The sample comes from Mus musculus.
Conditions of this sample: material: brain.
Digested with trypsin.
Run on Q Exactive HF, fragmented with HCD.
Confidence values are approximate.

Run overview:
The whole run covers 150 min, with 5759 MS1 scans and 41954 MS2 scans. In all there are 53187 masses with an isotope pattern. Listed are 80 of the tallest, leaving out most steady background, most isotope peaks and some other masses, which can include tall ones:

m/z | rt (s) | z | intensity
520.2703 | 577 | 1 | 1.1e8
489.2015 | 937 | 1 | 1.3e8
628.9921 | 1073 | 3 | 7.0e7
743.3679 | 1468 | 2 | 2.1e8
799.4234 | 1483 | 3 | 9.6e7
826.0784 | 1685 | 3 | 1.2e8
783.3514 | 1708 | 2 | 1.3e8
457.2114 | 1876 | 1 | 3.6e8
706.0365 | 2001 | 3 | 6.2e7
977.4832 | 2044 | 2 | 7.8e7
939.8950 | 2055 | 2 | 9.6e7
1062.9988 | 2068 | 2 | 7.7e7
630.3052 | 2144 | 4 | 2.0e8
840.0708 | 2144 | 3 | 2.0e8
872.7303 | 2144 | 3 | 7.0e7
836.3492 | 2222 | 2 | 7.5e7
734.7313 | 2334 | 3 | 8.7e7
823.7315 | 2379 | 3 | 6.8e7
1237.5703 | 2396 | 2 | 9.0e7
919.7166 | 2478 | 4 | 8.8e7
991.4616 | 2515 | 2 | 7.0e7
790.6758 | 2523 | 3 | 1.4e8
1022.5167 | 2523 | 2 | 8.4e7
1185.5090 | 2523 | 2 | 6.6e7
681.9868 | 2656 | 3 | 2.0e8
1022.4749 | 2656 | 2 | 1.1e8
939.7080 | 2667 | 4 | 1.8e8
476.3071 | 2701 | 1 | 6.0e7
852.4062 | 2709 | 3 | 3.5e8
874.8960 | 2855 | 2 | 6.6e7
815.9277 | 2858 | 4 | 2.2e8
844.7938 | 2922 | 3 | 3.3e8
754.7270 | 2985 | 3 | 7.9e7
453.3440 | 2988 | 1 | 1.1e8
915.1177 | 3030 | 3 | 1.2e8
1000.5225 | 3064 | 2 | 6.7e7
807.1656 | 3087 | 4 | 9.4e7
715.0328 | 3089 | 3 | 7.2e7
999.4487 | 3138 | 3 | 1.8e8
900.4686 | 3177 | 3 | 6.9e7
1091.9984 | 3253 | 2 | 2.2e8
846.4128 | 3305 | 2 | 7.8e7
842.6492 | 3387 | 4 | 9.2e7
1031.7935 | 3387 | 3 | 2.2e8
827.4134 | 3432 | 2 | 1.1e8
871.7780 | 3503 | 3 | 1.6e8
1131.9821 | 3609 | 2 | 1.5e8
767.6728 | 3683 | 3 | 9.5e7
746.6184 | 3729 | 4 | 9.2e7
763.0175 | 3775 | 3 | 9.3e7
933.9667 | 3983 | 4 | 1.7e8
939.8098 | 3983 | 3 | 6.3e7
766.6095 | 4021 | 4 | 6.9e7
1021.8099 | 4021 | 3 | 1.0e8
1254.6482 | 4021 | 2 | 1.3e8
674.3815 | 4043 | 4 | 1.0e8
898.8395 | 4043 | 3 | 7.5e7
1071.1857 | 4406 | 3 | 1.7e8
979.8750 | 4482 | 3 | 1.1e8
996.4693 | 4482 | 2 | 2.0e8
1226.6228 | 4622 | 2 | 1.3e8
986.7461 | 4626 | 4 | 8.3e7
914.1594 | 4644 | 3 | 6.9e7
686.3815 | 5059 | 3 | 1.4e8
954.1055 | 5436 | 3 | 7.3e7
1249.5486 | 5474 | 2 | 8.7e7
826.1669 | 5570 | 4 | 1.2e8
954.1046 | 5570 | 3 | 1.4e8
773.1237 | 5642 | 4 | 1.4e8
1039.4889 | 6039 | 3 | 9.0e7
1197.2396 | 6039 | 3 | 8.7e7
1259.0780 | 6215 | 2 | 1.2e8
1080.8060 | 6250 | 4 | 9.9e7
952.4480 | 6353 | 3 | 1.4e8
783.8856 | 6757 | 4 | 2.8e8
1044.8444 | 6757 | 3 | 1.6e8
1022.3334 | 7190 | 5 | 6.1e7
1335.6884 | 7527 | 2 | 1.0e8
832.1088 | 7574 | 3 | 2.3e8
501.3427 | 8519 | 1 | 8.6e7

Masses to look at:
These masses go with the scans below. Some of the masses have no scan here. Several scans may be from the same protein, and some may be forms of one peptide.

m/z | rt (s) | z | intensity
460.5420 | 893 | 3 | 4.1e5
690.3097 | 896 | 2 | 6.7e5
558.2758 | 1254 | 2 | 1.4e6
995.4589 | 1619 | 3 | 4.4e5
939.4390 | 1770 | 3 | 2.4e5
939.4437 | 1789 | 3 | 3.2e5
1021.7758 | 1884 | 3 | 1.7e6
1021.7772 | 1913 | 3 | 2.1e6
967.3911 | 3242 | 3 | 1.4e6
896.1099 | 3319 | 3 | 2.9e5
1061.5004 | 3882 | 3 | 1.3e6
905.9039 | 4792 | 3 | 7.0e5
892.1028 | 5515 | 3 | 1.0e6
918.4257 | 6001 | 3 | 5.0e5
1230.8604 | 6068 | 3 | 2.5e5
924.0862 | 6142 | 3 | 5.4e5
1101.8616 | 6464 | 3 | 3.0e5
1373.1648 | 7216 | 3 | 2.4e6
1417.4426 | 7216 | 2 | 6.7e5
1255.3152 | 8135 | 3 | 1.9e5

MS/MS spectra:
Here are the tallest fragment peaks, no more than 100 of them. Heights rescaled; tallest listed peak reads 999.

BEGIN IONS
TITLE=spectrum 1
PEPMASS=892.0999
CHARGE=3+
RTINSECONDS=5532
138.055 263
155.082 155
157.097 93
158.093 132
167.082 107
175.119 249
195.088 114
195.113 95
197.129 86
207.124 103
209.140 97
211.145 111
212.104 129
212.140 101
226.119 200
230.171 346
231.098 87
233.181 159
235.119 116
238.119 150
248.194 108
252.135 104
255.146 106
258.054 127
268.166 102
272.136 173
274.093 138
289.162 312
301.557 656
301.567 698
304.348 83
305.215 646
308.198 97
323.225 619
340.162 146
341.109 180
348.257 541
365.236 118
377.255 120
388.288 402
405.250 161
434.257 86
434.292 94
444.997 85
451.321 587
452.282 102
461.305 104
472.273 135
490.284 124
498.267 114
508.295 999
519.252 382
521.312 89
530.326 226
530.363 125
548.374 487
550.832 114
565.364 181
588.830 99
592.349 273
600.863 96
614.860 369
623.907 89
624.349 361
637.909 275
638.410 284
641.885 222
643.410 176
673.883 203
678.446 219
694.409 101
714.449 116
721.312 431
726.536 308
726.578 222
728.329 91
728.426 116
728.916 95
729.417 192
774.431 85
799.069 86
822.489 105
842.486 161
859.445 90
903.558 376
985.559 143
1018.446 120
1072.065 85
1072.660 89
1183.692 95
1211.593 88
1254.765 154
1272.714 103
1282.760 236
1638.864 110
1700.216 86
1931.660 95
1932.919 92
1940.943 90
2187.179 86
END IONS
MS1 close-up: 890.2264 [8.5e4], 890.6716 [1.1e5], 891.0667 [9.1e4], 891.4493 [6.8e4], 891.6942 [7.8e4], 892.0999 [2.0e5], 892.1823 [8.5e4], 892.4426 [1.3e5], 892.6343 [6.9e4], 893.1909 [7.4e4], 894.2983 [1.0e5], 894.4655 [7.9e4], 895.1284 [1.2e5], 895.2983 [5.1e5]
Suggested sequence: [+304.2071]-WRPSIGVQVETIS[+79.9663]DSDTENR via the M+1 peak - 0.75; else [+304.2071]-WRPSIGVQVET[+79.9663]ISDSDTENR via the M+1 peak - 0.10
The site of the modification is ambiguous.
From: Disks large-associated protein 3 (Dlgap3, Q6PFD5)
Peak annotations, taking the likeliest candidate:
ion	m/z
y1	175.119
y2	289.162
y4	519.252
y6	721.312
b7^2	550.832
b8^2	614.860
b10^2	728.916
y1-NH3	158.093
y2-NH3	272.136
y9-H3PO4	1018.446
tag ion	305.215
b10^2 iso1	729.417

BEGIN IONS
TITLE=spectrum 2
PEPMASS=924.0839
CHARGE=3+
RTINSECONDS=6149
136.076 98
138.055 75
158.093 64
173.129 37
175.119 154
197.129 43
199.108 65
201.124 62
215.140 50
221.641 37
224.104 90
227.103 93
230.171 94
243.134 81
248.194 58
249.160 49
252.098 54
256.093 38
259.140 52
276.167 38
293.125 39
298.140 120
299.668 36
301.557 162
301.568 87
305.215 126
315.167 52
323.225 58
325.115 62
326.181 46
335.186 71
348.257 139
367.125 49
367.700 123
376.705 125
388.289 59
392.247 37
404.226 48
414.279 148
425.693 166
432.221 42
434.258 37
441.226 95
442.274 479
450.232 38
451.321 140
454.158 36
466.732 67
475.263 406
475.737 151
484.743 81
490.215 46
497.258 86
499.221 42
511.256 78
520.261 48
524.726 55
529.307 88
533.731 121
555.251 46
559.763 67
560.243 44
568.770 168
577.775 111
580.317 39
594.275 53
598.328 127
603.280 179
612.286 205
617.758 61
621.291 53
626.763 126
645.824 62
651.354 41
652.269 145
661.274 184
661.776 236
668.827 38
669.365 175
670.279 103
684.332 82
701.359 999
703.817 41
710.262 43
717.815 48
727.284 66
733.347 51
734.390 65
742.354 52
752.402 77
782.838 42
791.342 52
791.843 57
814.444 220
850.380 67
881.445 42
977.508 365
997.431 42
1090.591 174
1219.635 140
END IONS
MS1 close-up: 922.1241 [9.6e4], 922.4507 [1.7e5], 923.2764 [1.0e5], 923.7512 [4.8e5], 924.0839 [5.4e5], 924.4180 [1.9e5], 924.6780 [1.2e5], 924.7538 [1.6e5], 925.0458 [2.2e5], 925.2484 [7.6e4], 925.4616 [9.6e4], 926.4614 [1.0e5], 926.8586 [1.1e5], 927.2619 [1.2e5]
Suggested sequence: [+304.2071]-HSS[+79.9663]ATES[+79.9663]ADSIEIYIPEAQTR via the M+1 peak - 0.55; else [+304.2071]-HSS[+79.9663]AT[+79.9663]ESADSIEIYIPEAQTR via the M+1 peak - 0.40
The site of the modification is ambiguous.
From: Disks large-associated protein 3 (Dlgap3, Q6PFD5)
Peak annotations, taking the likeliest candidate:
ion	m/z
y1	175.119
y2	276.167
y3	404.226
y4	475.263
y6	701.359
y7	814.444
y8	977.508
y9	1090.591
y10	1219.635
b1	442.274
b1^2	221.641
b2	529.307
b6	997.431
b6^2	499.221
y1-NH3	158.093
y2-NH3	259.140
y6-NH3	684.332
b3-H3PO4	598.328
b3-H3PO4^2	299.668
b4-H3PO4	669.365
b4-H3PO4^2	335.186
b5-H2O	850.380
b5-H2O^2	425.693
b6-H3PO4^2	450.232
b6-H2O^2	490.215
b7-H3PO4^2	533.731
b9-H3PO4^2	626.763
b10-H3PO4^2	670.279
b10-H2O^2	710.262
b12-H3PO4^2	791.342
a1	414.279
SI-CO internal	173.129
PE-CO internal	199.108
SI internal	201.124
IE-CO internal	215.140
PE internal	227.103
IE internal	243.134
PEA internal	298.140
imm(Y)	136.076
tag ion	305.215
b12-H3PO4^2 iso1	791.843

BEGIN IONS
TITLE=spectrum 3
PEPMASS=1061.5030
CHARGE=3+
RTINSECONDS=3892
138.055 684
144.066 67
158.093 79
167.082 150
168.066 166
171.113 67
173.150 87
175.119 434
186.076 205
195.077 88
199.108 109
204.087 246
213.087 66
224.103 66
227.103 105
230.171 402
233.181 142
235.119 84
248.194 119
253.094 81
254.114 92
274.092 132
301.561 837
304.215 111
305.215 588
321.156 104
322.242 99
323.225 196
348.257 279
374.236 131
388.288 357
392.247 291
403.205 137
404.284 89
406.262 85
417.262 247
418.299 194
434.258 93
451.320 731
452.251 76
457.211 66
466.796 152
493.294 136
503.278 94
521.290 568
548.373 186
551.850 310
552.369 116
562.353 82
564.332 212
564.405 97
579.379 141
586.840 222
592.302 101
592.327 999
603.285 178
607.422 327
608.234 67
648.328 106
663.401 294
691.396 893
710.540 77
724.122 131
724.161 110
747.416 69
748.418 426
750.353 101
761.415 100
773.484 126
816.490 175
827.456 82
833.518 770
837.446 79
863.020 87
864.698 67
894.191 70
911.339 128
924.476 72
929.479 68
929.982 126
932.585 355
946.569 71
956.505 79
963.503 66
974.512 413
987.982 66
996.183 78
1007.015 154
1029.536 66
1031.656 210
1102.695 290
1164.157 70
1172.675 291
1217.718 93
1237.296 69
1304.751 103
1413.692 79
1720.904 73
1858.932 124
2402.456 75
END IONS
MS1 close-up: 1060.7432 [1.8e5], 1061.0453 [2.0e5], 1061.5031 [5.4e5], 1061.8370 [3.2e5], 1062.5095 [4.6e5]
Suggested sequence: [+304.2071]-SEAVGPEPGS[+79.9663]S[+79.9663]GEETSDAVVPEK[+304.2071]R - 0.85; else [+304.2071]-SEAVGPEPGS[+79.9663]SGEET[+79.9663]SDAVVPEK[+304.2071]R - 0.05
The site of the modification is ambiguous.
From: Protein FAM13C (Fam13c, Q9DBR2)
Peak annotations, taking the likeliest candidate:
ion	m/z
y1	175.119
y2	607.422
y2^2	304.215
y4	833.518
y4^2	417.262
y5	932.585
y5^2	466.796
y6	1031.656
y7	1102.695
y7^2	551.850
y8	1217.718
y9	1304.751
y13	1720.904
b1	392.247
b2	521.290
b3	592.327
b4	691.396
b5	748.418
b7	974.512
y1-NH3	158.093
y4-NH3	816.490
b2-H2O	503.278
b6-H2O	827.456
b7-H2O	956.505
a2	493.294
a3	564.332
a4	663.401
AV internal	171.113
PE-CO internal	199.108
PE internal	227.103
EK[+304.2071] internal	562.353
tag ion	305.215

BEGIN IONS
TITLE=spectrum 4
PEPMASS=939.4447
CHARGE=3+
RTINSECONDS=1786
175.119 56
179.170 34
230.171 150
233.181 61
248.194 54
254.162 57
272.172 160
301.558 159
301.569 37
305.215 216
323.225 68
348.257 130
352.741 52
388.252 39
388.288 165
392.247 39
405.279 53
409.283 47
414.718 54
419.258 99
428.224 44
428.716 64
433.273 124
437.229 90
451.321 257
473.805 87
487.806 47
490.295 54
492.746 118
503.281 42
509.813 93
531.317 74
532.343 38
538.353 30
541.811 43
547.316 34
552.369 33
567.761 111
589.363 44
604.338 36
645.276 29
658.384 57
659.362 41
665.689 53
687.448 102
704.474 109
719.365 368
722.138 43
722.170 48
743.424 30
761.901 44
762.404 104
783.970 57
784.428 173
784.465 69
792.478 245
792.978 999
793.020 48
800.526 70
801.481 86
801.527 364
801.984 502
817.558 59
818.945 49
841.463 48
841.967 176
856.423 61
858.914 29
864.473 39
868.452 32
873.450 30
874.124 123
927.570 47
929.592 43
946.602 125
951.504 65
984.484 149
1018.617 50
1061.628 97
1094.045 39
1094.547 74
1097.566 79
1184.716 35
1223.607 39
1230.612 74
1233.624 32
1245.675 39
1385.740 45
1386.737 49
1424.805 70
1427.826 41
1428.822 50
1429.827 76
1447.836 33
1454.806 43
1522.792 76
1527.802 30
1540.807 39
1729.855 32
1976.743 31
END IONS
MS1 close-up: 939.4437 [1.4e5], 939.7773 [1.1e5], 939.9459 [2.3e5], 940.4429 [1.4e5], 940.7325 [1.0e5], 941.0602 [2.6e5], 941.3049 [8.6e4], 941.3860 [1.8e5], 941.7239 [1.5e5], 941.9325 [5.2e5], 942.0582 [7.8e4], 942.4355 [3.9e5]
Suggested sequence: [+304.2071]-QGGGDHQIHS[+79.9663]AS[+79.9663]DDEIPRK[+304.2071] via the M+1 peak - 0.99
From: BTB/POZ domain-containing protein 8 (Btbd8, D3YUB6)
Peak annotations:
ion	m/z
y1	451.321
y3	704.474
y3^2	352.741
y4	817.558
y4^2	409.283
y5	946.602
y5^2	473.805
y6	1061.628
y6^2	531.317
b1	433.273
b2	490.295
b3	547.316
b4	604.338
b5	719.365
b6	856.423
b6^2	428.716
b7	984.484
b7^2	492.746
b8	1097.566
y3-NH3	687.448
y4-NH3	800.526
y8-H3PO4	1245.675
a1	405.279
tag ion	305.215
y4-NH3 iso1	801.527

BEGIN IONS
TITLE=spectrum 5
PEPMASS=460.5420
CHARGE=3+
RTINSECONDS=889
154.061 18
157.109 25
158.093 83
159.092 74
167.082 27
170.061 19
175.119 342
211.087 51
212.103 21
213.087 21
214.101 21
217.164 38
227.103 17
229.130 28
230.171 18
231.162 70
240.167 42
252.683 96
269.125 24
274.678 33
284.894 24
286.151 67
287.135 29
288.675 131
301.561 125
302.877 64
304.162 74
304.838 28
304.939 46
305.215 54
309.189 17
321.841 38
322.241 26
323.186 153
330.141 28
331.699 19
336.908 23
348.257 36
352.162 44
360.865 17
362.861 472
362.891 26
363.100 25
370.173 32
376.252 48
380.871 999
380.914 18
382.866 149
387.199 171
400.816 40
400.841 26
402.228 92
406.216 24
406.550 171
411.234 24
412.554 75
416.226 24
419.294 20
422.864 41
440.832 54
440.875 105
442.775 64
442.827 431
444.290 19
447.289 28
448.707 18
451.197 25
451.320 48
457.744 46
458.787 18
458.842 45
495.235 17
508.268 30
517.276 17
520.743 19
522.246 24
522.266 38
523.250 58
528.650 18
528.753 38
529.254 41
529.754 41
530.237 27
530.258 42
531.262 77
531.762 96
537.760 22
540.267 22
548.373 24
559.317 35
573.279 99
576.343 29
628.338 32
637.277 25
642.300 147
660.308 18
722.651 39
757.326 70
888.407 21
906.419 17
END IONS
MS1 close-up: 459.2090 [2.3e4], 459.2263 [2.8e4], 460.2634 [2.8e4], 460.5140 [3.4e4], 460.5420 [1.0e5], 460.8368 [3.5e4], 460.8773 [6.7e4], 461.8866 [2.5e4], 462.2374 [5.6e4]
Suggested sequence: [+304.2071]-RDS[+79.9663]WM[+15.9949]ER - 0.99
From: Disks large-associated protein 3 (Dlgap3, Q6PFD5)
Peak annotations:
ion	m/z
y1	175.119
y2	304.162
y3	451.197
y4	637.277
b1^2	231.162
b2	576.343
b2^2	288.675
y1-H2O	157.109
y1-NH3	158.093
y2-H2O	286.151
y2-NH3	287.135
y3-CH4SO	387.199
y4-CH4SO	573.279
b2-NH3	559.317
b3-H3PO4^2	323.186
b4-H3PO4^2	416.226
imm(W)	159.092
tag ion	305.215

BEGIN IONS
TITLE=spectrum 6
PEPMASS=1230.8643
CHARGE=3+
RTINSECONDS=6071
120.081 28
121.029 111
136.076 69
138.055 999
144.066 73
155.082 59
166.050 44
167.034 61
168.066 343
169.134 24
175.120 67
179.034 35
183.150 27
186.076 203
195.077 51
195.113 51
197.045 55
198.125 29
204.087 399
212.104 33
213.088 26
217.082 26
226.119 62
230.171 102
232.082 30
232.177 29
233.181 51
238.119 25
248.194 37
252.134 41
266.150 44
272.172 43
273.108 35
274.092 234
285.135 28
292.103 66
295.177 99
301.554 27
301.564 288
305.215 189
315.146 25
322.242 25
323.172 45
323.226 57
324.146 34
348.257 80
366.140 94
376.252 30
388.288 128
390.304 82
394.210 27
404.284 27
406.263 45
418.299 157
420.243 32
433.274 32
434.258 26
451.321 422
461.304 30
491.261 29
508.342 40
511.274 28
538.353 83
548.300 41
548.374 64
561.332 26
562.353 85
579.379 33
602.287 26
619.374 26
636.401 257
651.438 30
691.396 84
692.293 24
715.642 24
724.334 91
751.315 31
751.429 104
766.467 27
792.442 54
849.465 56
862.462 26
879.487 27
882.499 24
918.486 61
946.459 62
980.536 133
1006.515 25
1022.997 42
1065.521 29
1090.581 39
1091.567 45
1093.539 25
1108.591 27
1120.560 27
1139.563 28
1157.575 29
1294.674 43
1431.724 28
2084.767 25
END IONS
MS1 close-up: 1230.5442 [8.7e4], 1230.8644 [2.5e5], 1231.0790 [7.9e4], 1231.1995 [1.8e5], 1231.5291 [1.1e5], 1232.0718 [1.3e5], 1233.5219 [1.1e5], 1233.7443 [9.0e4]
Suggested sequence: [+304.2071]-LGSETGS[+79.9663]M[+15.9949]S[+79.9663]SIS[+79.9663]SAEQFHWQTQDGQK[+304.2071] - 0.15; else [+304.2071]-LGSETGS[+79.9663]M[+15.9949]S[+79.9663]S[+79.9663]ISSAEQFHWQTQDGQK[+304.2071] - 0.15; else [+304.2071]-LGSETGS[+79.9663]M[+15.9949]SS[+79.9663]IS[+79.9663]SAEQFHWQTQDGQK[+304.2071] - 0.15; else [+304.2071]-LGSETGS[+79.9663]M[+15.9949]SS[+79.9663]ISS[+79.9663]AEQFHWQTQDGQK[+304.2071] - 0.10
The site of the modification is ambiguous.
From: Catenin delta 2 (Ctnnd2, E9QKH8), if the peptide is right
Peak annotations, taking the likeliest candidate:
ion	m/z
y1	451.321
y2	579.379
y3	636.401
y4	751.429
y5	879.487
y6	980.536
y7	1108.591
y8	1294.674
y9	1431.724
b1	418.299
b3	562.353
b4	691.396
b5	792.442
b6	849.465
y3-NH3	619.374
y5-NH3	862.462
y7-H2O	1090.581
y7-NH3	1091.567
b7-H3PO4	918.486
b8-H3PO4	1065.521
a1	390.304
imm(F)	120.081
tag ion	305.215

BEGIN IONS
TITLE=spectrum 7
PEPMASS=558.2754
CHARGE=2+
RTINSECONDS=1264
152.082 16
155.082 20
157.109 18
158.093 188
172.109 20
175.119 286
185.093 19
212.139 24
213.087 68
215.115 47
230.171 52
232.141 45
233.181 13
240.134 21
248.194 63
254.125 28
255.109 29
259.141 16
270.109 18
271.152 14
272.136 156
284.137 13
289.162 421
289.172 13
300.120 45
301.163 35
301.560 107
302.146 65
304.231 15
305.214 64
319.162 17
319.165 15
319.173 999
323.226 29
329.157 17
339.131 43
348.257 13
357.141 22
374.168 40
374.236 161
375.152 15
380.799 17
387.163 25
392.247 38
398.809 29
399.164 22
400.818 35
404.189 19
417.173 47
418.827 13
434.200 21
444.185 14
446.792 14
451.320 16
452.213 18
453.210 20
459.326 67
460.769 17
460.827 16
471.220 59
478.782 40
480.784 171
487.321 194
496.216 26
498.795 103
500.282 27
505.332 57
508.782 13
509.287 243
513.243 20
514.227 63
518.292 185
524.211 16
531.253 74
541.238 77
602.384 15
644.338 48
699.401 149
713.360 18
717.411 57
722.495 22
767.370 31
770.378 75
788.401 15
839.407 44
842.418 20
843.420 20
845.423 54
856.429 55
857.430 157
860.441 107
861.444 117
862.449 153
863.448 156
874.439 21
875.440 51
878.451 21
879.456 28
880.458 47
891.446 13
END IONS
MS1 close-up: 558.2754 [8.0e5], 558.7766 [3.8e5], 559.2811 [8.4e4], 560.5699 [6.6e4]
Suggested sequence: [+304.2071]-S[+79.9663]LPDSGR - 0.90; else [+304.2071]-S[+79.9663]IPDSGR - 0.05
I/L variants: identical fragment masses.
From: Disks large-associated protein 3 (Dlgap3, Q6PFD5) (or a close relative)
Peak annotations, taking the likeliest candidate:
ion	m/z
y1	175.119
y2	232.141
y3	319.173
y4	434.200
y5	531.253
y6	644.338
y1-H2O	157.109
y1-NH3	158.093
y2-NH3	215.115
y3-H2O	301.163
y3-NH3	302.146
y4-NH3	417.173
y5-H2O	513.243
y5-NH3	514.227
b2-H3PO4	487.321
b4-H3PO4	699.401
prec-H3PO4^2	509.287
PDS internal	300.120
PDSG internal	357.141
tag ion	305.214

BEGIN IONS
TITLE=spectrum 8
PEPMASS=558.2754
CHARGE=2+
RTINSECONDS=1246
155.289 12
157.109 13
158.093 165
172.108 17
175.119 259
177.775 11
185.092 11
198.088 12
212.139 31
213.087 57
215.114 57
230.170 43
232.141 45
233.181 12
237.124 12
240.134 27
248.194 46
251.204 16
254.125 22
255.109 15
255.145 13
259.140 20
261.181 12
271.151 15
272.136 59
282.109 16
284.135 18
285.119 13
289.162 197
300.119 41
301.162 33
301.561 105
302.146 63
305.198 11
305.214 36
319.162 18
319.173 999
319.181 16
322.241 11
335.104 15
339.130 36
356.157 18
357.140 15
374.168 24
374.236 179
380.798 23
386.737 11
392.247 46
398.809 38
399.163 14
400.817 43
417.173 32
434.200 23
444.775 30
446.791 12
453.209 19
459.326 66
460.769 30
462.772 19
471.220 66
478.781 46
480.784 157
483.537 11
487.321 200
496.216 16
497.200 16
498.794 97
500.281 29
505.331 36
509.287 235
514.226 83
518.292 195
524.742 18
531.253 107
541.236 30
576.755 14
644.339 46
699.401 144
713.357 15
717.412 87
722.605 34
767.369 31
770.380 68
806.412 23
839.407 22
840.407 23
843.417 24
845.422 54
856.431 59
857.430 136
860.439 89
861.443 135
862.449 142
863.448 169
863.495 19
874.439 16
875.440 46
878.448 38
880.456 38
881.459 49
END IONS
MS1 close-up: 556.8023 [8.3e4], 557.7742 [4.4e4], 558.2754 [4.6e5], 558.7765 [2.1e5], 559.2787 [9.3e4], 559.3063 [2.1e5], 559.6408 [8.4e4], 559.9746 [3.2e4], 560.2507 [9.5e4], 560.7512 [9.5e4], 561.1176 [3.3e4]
The same precursor as scan 7 and at about the same time. The peaks in common include that scan's y1, y2, y3, y4, y5 and y6.
Suggested sequence: [+304.2071]-S[+79.9663]LPDSGR - 0.90; else [+304.2071]-S[+79.9663]IPDSGR - 0.05
I/L variants: identical fragment masses.
From: Disks large-associated protein 3 (Dlgap3, Q6PFD5) (or a close relative)
Peak annotations, taking the likeliest candidate:
ion	m/z
y1	175.119
y2	232.141
y3	319.173
y4	434.200
y5	531.253
y6	644.339
y1-H2O	157.109
y1-NH3	158.093
y2-NH3	215.114
y3-H2O	301.162
y3-NH3	302.146
y4-NH3	417.173
y5-NH3	514.226
b2-H3PO4	487.321
b4-H3PO4	699.401
prec-H3PO4^2	509.287
PD-CO internal	185.092
PD internal	213.087
PDS-H2O internal	282.109
PDS internal	300.119
PDSG internal	357.140
tag ion	305.214

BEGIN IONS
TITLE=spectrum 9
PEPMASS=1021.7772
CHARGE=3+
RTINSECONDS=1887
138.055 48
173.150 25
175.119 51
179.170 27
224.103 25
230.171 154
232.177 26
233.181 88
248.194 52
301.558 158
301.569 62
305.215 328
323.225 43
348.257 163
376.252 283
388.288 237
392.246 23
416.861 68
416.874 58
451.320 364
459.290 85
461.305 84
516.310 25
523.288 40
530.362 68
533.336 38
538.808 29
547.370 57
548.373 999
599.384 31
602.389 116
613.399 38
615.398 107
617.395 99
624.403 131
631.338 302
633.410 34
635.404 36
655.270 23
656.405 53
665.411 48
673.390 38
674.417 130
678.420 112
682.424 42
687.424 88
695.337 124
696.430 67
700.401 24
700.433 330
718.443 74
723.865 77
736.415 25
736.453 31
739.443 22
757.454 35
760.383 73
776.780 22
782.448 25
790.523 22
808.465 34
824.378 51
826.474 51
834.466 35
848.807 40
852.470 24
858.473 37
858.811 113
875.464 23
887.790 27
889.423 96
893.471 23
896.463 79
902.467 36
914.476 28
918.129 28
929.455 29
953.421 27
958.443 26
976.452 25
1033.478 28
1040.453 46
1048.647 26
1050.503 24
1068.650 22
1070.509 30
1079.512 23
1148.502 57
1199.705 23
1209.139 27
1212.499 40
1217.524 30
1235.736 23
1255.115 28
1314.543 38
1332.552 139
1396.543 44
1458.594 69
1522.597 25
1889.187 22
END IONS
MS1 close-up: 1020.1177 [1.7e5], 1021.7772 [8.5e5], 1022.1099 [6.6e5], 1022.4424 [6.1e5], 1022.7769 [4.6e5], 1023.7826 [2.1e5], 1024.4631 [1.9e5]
Suggested sequence: [+304.2071]-AM[+15.9949]GDEESGDS[+79.9663]DGS[+79.9663]PK[+304.2071]TS[+79.9663]PK[+304.2071] - 0.55; else [+304.2071]-AM[+15.9949]GDEESGDS[+79.9663]DGS[+79.9663]PK[+304.2071]T[+79.9663]SPK[+304.2071] - 0.40
The site of the modification is ambiguous.
From: Disks large-associated protein 3 (Dlgap3, Q6PFD5)
Peak annotations, taking the likeliest candidate:
ion	m/z
y1	451.320
y2	548.373
y6^2	673.390
b1	376.252
b2	523.288
b4	695.337
b5	824.378
b6	953.421
b7	1040.453
b9	1212.499
y2-H2O	530.362
y3-H3PO4	617.395
y4-H3PO4	718.443
y6-H3PO4^2	624.403
y8-H3PO4^2	736.415
b2-CH4SO	459.290
b3-CH4SO	516.310
b4-CH4SO	631.338
b5-CH4SO	760.383
b6-CH4SO	889.423
b7-CH4SO	976.452
b8-CH4SO	1033.478
b9-CH4SO	1148.502
b11-H3PO4	1396.543
a1	348.257
tag ion	305.215

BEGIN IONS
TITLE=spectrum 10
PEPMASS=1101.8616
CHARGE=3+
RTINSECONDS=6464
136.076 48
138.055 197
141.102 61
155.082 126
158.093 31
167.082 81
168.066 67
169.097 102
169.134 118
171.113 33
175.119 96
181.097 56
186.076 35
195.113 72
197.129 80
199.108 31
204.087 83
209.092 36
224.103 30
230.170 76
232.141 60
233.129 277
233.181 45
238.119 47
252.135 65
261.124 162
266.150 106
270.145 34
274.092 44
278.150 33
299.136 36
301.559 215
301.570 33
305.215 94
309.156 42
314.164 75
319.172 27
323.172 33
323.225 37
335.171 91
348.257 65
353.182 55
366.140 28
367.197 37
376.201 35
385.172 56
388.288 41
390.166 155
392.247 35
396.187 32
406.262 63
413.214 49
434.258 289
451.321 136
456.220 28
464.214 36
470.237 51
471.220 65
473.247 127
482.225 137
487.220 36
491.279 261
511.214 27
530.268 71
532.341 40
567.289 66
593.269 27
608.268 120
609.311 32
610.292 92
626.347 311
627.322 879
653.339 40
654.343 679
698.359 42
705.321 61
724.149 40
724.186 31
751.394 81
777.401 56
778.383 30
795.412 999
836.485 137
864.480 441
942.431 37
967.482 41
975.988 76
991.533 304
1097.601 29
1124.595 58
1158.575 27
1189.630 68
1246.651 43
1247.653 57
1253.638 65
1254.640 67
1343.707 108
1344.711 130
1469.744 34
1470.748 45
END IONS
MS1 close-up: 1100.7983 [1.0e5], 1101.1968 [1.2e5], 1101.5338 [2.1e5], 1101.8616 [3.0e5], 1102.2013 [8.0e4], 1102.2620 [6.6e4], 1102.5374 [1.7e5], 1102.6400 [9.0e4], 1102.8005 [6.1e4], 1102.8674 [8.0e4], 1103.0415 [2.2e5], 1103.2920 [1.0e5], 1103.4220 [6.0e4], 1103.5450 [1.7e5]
Suggested sequence: [+304.2071]-EGYPLPYEPPATDGS[+79.9663]PGPTPVPAPGPGSGR via the M+2 peak - 0.85; else [+304.2071]-EGYPLPYEPPAT[+79.9663]DGSPGPTPVPAPGPGSGR via the M+2 peak - 0.15
The site of the modification is ambiguous.
From: Disks large-associated protein 3 (Dlgap3, Q6PFD5)
Peak annotations, taking the likeliest candidate:
ion	m/z
y1	175.119
y2	232.141
y3	319.172
y5	473.247
y6	530.268
y7	627.322
y7^2	314.164
y8	698.359
y9	795.412
y11	991.533
y13	1189.630
y14	1246.651
y15	1343.707
b1	434.258
b2	491.279
b3	654.343
b4	751.394
b5	864.480
b7	1124.595
b8	1253.638
y1-NH3	158.093
y5-NH3	456.220
y7-H2O	609.311
y7-NH3	610.292
y9-H2O	777.401
y9-NH3	778.383
y17-H3PO4	1469.744
y22-H3PO4^2	975.988
a1	406.262
a3	626.347
a5	836.485
PA-CO internal	141.102
PG internal	155.082
PA internal	169.097
PV-CO internal	169.134
PT-CO internal	171.113
PT-H2O internal	181.097
PP internal	195.113
PV internal	197.129
PT internal	199.108
YP-CO internal	233.129
PGP internal	252.135
YP internal	261.124
PPA internal	266.150
PAT internal	270.145
GPGS internal	299.136
PGPG internal	309.156
PAPG internal	323.172
PGPT internal	353.182
PPAT internal	367.197
PATD internal	385.172
PYE internal	390.166
PGPGS internal	396.187
PPATD internal	482.225
PYEP internal	487.220
imm(Y)	136.076
tag ion	305.215
y14 iso1	1247.653
b8 iso1	1254.640
y15 iso1	1344.711
y17-H3PO4 iso1	1470.748

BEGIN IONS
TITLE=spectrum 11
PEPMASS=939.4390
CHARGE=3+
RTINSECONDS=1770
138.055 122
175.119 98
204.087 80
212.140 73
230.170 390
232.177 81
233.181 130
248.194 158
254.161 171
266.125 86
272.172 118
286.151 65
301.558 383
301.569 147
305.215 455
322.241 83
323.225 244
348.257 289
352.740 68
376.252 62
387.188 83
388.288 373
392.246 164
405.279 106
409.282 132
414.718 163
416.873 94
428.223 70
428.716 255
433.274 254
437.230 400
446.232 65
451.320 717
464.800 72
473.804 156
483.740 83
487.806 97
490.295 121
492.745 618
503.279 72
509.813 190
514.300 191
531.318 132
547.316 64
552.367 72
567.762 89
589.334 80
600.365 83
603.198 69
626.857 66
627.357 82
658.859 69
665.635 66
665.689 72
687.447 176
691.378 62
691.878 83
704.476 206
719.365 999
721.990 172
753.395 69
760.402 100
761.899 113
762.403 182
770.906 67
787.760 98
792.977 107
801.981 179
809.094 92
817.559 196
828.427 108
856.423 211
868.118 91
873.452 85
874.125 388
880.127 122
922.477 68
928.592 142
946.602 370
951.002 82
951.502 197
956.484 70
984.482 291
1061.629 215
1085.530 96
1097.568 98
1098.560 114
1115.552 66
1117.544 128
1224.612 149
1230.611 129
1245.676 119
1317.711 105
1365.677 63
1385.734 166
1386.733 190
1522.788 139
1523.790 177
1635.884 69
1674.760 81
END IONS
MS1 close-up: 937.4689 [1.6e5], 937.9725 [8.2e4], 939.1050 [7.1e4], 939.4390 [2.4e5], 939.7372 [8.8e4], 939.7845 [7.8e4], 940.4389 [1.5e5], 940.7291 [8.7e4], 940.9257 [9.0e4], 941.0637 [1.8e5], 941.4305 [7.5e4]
Suggested sequence: [+304.2071]-QGGGDHQIHS[+79.9663]AS[+79.9663]DDEIPRK[+304.2071] via the M+1 peak - 0.99
From: BTB/POZ domain-containing protein 8 (Btbd8, D3YUB6)
Peak annotations:
ion	m/z
y1	451.320
y3	704.476
y3^2	352.740
y4	817.559
y4^2	409.282
y5	946.602
y5^2	473.804
y6	1061.629
y6^2	531.318
b1	433.274
b2	490.295
b3	547.316
b5	719.365
b6	856.423
b6^2	428.716
b7	984.482
b7^2	492.745
b8	1097.568
y3-NH3	687.447
y5-H2O	928.592
y5-H2O^2	464.800
y8-H3PO4	1245.676
y9-H3PO4^2	658.859
b7-H2O^2	483.740
a1	405.279
a6	828.427
a7	956.484
tag ion	305.215

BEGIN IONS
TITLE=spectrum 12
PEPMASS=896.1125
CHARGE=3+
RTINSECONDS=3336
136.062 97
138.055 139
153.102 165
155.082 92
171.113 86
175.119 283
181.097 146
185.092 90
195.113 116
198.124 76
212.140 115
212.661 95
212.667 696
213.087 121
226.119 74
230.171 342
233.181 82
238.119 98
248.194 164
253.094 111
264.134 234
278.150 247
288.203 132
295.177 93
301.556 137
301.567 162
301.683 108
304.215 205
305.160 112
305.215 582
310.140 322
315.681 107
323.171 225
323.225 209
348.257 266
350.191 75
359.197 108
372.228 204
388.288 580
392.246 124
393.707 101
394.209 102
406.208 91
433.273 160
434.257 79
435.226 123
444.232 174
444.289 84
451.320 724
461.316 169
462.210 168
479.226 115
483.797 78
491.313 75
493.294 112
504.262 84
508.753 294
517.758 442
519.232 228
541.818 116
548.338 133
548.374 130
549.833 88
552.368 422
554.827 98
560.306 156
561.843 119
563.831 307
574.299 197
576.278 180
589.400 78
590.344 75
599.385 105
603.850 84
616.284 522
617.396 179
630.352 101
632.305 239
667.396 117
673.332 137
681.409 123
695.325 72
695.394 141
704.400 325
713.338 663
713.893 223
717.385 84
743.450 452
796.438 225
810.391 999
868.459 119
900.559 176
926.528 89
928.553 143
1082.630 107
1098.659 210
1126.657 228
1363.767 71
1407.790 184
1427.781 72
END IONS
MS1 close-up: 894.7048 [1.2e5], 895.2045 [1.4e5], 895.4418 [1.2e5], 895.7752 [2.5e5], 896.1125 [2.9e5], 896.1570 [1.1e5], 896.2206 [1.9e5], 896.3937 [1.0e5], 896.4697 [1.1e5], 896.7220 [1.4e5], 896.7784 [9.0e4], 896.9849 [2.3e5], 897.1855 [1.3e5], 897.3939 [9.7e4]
Suggested sequence: [+304.2071]-STHSS[+79.9663]TELLASM[+15.9949]GSVDETK[+304.2071] via the M+2 peak - 0.60; else [+304.2071]-STHSSTELLASM[+15.9949]GS[+79.9663]VDETK[+304.2071] via the M+2 peak - 0.05; else [+304.2071]-STHSST[+79.9663]ELLASM[+15.9949]GSVDETK[+304.2071] via the M+2 peak - 0.05; else [+304.2071]-STHS[+79.9663]STELLASM[+15.9949]GSVDETK[+304.2071] via the M+2 peak - 0.05
The site of the modification is ambiguous.
From: BTB/POZ domain-containing protein 8 (Btbd8, D3YUB6), if the peptide is right
Peak annotations, taking the likeliest candidate:
ion	m/z
y1	451.320
y2	552.368
y3	681.409
y4	796.438
b1	392.246
b2	493.294
b3	630.352
b3^2	315.681
b4	717.385
b4^2	359.197
b4-H2O^2	350.191
b5-H3PO4^2	393.707
b6-H3PO4^2	444.232
b7-H3PO4^2	508.753
tag ion	305.215
b5-H3PO4^2 iso1	394.209

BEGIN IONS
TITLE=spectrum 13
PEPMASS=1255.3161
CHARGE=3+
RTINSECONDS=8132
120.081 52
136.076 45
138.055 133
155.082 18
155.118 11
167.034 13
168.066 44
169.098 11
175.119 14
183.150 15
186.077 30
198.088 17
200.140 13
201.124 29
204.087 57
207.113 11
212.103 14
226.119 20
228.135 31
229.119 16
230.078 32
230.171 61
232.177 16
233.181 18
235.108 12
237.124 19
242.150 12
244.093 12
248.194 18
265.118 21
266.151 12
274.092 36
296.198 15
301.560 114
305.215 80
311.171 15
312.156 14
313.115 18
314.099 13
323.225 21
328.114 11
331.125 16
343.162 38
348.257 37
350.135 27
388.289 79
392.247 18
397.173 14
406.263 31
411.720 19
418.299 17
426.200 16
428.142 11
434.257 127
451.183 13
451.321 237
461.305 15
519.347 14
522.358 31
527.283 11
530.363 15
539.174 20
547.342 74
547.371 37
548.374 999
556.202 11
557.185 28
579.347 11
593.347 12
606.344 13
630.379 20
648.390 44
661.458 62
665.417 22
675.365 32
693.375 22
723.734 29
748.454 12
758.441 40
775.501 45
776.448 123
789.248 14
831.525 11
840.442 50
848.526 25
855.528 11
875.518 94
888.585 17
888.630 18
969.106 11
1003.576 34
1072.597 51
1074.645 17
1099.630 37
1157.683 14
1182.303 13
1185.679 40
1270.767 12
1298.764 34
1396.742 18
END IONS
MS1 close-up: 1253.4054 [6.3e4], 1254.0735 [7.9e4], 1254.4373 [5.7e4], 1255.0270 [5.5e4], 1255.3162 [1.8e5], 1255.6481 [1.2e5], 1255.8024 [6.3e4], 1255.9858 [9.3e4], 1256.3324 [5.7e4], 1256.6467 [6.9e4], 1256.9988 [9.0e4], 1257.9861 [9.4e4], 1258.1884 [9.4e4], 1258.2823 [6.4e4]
Suggested sequence: [+304.2071]-EITQVQS[+79.9663]LIQDTNDINDITYADLNLPK[+304.2071] via the M+1 peak - 0.60; else [+304.2071]-EITQVQS[+79.9663]LIQDTN[+0.9840]DINDITYADLNLPK[+304.2071] - 0.15; else [+304.2071]-EITQVQS[+79.9663]LIQDTNDIN[+0.9840]DITYADLNLPK[+304.2071] - 0.15
Either deamidation, or the instrument picked a heavier isotope.
From: Tyrosine-protein phosphatase non-receptor type substrate 1 (Sirpa, P97797)
Peak annotations, taking the likeliest candidate:
ion	m/z
y1	451.321
y2	548.374
y3	661.458
y4	775.501
y5	888.585
y7	1074.645
b1	434.257
b2	547.342
b3	648.390
b4	776.448
b5	875.518
b6	1003.576
b9	1396.742
y2-H2O	530.363
b3-H2O	630.379
b4-H2O	758.441
b7-H3PO4	1072.597
b8-H3PO4	1185.679
b9-H3PO4	1298.764
a1	406.263
a2	519.347
a4	748.454
QV-CO internal	200.140
DI-CO internal	201.124
YA-CO internal	207.113
QV internal	228.135
DI internal	229.119
ND internal	230.078
YA internal	235.108
TY-CO internal	237.124
IQ internal	242.150
QD internal	244.093
TY internal	265.118
DTN-H2O internal	313.115
DTN internal	331.125
NDI internal	343.162
YAD internal	350.135
TYAD internal	451.183
imm(Y)	136.076
tag ion	305.215

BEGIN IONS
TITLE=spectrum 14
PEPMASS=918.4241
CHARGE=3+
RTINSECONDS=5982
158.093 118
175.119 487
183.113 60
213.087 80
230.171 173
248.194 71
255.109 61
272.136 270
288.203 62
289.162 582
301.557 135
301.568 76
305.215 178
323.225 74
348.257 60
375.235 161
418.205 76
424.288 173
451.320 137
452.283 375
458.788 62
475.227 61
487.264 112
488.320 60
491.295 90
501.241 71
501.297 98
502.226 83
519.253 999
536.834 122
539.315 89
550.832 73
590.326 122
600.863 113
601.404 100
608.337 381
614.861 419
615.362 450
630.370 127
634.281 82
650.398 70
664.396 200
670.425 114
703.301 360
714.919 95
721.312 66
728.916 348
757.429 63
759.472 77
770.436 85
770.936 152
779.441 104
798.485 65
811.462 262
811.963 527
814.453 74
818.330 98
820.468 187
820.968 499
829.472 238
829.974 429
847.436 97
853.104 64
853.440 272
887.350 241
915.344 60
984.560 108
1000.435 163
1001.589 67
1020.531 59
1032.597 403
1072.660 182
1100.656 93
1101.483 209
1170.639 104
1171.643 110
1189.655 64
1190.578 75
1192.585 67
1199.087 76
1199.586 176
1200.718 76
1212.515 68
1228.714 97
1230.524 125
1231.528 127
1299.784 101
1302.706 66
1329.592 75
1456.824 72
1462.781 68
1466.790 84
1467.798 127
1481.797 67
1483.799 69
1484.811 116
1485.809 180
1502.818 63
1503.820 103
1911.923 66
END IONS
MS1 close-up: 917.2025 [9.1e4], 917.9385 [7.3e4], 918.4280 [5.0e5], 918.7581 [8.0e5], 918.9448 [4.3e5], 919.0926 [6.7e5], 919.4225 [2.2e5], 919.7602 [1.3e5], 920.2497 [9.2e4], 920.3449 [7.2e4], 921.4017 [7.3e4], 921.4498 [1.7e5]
Suggested sequence: [+304.2071]-WRPSIGVQVETIS[+79.9663]DS[+79.9663]DTENR - 0.60; else [+304.2071]-WRPSIGVQVET[+79.9663]ISDS[+79.9663]DTENR - 0.20; else [+304.2071]-WRPSIGVQVET[+79.9663]IS[+79.9663]DSDTENR - 0.15
The site of the modification is ambiguous.
From: Disks large-associated protein 3 (Dlgap3, Q6PFD5)
Peak annotations, taking the likeliest candidate:
ion	m/z
y1	175.119
y2	289.162
y3	418.205
y4	519.253
y5	634.281
b1	491.295
b6	1001.589
b6^2	501.297
b7	1100.656
b7^2	550.832
b8	1228.714
b8^2	614.861
b9^2	664.396
b10	1456.824
b10^2	728.916
b11^2	779.441
y1-NH3	158.093
y2-NH3	272.136
y4-H2O	501.241
y4-NH3	502.226
y6-H3PO4	703.301
y7-H3PO4	818.330
b2-NH3	630.370
b4-NH3	814.453
b6-NH3	984.560
b11-H2O^2	770.436
a7	1072.660
a8	1200.718
tag ion	305.215
b8^2 iso1	615.362
b11-H2O^2 iso1	770.936

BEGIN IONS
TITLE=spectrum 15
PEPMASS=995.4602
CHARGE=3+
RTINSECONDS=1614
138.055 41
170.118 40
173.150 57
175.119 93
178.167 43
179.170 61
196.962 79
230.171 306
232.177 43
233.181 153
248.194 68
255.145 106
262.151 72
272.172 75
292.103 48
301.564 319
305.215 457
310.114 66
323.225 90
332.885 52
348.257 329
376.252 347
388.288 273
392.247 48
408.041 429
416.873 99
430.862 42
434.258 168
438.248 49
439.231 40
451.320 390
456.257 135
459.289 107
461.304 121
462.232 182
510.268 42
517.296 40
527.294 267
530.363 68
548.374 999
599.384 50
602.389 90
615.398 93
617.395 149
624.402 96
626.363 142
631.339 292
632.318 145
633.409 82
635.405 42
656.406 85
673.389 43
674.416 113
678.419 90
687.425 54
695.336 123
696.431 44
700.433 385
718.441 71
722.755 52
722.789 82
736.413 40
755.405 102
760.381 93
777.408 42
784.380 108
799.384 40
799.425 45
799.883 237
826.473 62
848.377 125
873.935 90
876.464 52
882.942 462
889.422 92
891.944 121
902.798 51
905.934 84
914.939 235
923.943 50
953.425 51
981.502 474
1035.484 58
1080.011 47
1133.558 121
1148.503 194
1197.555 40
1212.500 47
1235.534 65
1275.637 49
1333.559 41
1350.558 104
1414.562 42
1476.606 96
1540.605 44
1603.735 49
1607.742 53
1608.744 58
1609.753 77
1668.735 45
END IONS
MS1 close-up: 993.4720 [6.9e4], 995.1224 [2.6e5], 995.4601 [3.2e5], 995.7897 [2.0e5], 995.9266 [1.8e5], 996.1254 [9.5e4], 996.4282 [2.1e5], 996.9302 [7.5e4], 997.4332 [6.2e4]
Suggested sequence: [+304.2071]-AM[+15.9949]GDEESGDSDGS[+79.9663]PK[+304.2071]TS[+79.9663]PK[+304.2071] via the M+1 peak - 0.60; else [+304.2071]-AM[+15.9949]GDEESGDSDGS[+79.9663]PK[+304.2071]T[+79.9663]SPK[+304.2071] via the M+1 peak - 0.30
The site of the modification is ambiguous.
From: Disks large-associated protein 3 (Dlgap3, Q6PFD5)
Peak annotations, taking the likeliest candidate:
ion	m/z
y1	451.320
y2	548.374
y6^2	673.389
b1	376.252
b4	695.336
b6	953.425
b9	1212.500
b11	1414.562
y2-H2O	530.363
y3-H3PO4	617.395
y4-H3PO4	718.441
y6-H3PO4^2	624.402
y8-H3PO4^2	736.413
b2-CH4SO	459.289
b4-CH4SO	631.339
b5-CH4SO	760.381
b6-CH4SO	889.422
b9-CH4SO	1148.503
b10-CH4SO	1235.534
b11-CH4SO	1350.558
b13-H3PO4	1540.605
b15-H3PO4^2	1035.484
a1	348.257
tag ion	305.215

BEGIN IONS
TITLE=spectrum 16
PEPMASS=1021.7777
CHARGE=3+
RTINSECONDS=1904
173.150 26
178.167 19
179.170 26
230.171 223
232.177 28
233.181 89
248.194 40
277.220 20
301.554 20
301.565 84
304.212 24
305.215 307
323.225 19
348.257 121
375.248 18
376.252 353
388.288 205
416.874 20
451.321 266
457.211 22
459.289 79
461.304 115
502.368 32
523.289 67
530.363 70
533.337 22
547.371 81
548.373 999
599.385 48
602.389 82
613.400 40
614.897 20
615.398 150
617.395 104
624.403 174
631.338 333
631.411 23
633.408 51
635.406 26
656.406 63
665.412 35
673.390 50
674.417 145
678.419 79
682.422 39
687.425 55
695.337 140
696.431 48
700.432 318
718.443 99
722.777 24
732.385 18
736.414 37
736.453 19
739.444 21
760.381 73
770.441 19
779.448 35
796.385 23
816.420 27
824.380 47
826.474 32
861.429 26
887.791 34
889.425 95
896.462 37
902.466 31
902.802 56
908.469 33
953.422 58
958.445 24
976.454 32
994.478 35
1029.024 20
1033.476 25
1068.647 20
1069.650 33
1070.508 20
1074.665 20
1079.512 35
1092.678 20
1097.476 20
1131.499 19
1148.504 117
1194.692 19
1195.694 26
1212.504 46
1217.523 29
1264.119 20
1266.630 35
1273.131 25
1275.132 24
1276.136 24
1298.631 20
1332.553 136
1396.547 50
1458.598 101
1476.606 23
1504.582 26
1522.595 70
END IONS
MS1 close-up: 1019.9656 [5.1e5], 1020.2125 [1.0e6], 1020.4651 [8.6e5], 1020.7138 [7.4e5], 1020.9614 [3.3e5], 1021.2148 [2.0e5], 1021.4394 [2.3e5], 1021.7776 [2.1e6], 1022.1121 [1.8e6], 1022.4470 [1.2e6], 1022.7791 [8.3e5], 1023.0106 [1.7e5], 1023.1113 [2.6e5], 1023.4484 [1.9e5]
Suggested sequence: [+304.2071]-AM[+15.9949]GDEESGDS[+79.9663]DGS[+79.9663]PK[+304.2071]TS[+79.9663]PK[+304.2071] - 0.65; else [+304.2071]-AM[+15.9949]GDEESGDS[+79.9663]DGS[+79.9663]PK[+304.2071]T[+79.9663]SPK[+304.2071] - 0.30
The site of the modification is ambiguous.
From: Disks large-associated protein 3 (Dlgap3, Q6PFD5)
Peak annotations, taking the likeliest candidate:
ion	m/z
y1	451.321
y2	548.373
y4	816.420
y6^2	673.390
b1	376.252
b2	523.289
b4	695.337
b5	824.380
b6	953.422
b8	1097.476
b9	1212.504
y2-H2O	530.363
y3-H3PO4	617.395
y4-H3PO4	718.443
y6-H3PO4^2	624.403
y8-H3PO4^2	736.414
b2-CH4SO	459.289
b4-CH4SO	631.338
b5-CH4SO	760.381
b6-CH4SO	889.425
b7-CH4SO	976.454
b8-CH4SO	1033.476
b9-CH4SO	1148.504
b11-H3PO4	1396.547
a1	348.257
a5	796.385
PK[+304.2071]T-H2O internal	613.400
PK[+304.2071]T internal	631.411
tag ion	305.215

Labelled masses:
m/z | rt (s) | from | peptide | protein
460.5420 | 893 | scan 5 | [+304.2071]-RDS[+79.9663]WM[+15.9949]ER | Dlgap3
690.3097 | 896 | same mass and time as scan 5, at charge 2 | [+304.2071]-RDS[+79.9663]WM[+15.9949]ER | Dlgap3
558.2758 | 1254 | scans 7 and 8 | [+304.2071]-S[+79.9663]LPDSGR | Dlgap3 (or a close relative)
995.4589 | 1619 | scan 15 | [+304.2071]-AM[+15.9949]GDEESGDSDGS[+79.9663]PK[+304.2071]TS[+79.9663]PK[+304.2071] via the M+1 peak (site uncertain) | Dlgap3
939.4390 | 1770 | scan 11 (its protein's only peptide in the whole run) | [+304.2071]-QGGGDHQIHS[+79.9663]AS[+79.9663]DDEIPRK[+304.2071] via the M+1 peak | Btbd8 (rests on one peptide)
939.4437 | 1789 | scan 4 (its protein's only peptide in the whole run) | [+304.2071]-QGGGDHQIHS[+79.9663]AS[+79.9663]DDEIPRK[+304.2071] via the M+1 peak | Btbd8 (rests on one peptide)
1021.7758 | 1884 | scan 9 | [+304.2071]-AM[+15.9949]GDEESGDS[+79.9663]DGS[+79.9663]PK[+304.2071]TS[+79.9663]PK[+304.2071] (site uncertain) | Dlgap3
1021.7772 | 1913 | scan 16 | [+304.2071]-AM[+15.9949]GDEESGDS[+79.9663]DGS[+79.9663]PK[+304.2071]TS[+79.9663]PK[+304.2071] (site uncertain) | Dlgap3
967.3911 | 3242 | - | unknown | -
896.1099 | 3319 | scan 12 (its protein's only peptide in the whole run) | [+304.2071]-STHSS[+79.9663]TELLASM[+15.9949]GSVDETK[+304.2071] via the M+2 peak (uncertain) | Btbd8, if the peptide is right (rests on one peptide)
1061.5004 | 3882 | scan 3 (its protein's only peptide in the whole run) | [+304.2071]-SEAVGPEPGS[+79.9663]S[+79.9663]GEETSDAVVPEK[+304.2071]R (site uncertain) | Fam13c (rests on one peptide)
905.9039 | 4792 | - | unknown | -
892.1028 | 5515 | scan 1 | [+304.2071]-WRPSIGVQVETIS[+79.9663]DSDTENR via the M+1 peak (site uncertain) | Dlgap3
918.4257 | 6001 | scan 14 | [+304.2071]-WRPSIGVQVETIS[+79.9663]DS[+79.9663]DTENR (site uncertain) | Dlgap3
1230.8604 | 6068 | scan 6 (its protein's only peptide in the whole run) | [+304.2071]-LGSETGS[+79.9663]M[+15.9949]S[+79.9663]SIS[+79.9663]SAEQFHWQTQDGQK[+304.2071] (only a guess) | Ctnnd2, if the peptide is right (rests on one peptide)
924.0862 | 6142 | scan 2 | [+304.2071]-HSS[+79.9663]ATES[+79.9663]ADSIEIYIPEAQTR via the M+1 peak (site uncertain) | Dlgap3
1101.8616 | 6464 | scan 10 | [+304.2071]-EGYPLPYEPPATDGS[+79.9663]PGPTPVPAPGPGSGR via the M+2 peak (site uncertain) | Dlgap3
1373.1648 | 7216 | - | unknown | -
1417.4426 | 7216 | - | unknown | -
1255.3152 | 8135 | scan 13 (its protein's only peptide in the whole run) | [+304.2071]-EITQVQS[+79.9663]LIQDTNDINDITYADLNLPK[+304.2071] via the M+1 peak (uncertain) | Sirpa (rests on one peptide)

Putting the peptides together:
- Scans 1, 2, 5, 7, 8, 9, 10, 14, 15 and 16: 6 peptides of Disks large-associated protein 3 (Dlgap3, Q6PFD5). These scans cover residues 398-416, 629-648, 739-775, 779-785 and 956-976 of its 977 residues. 1 of the peptides could also come from a close relative.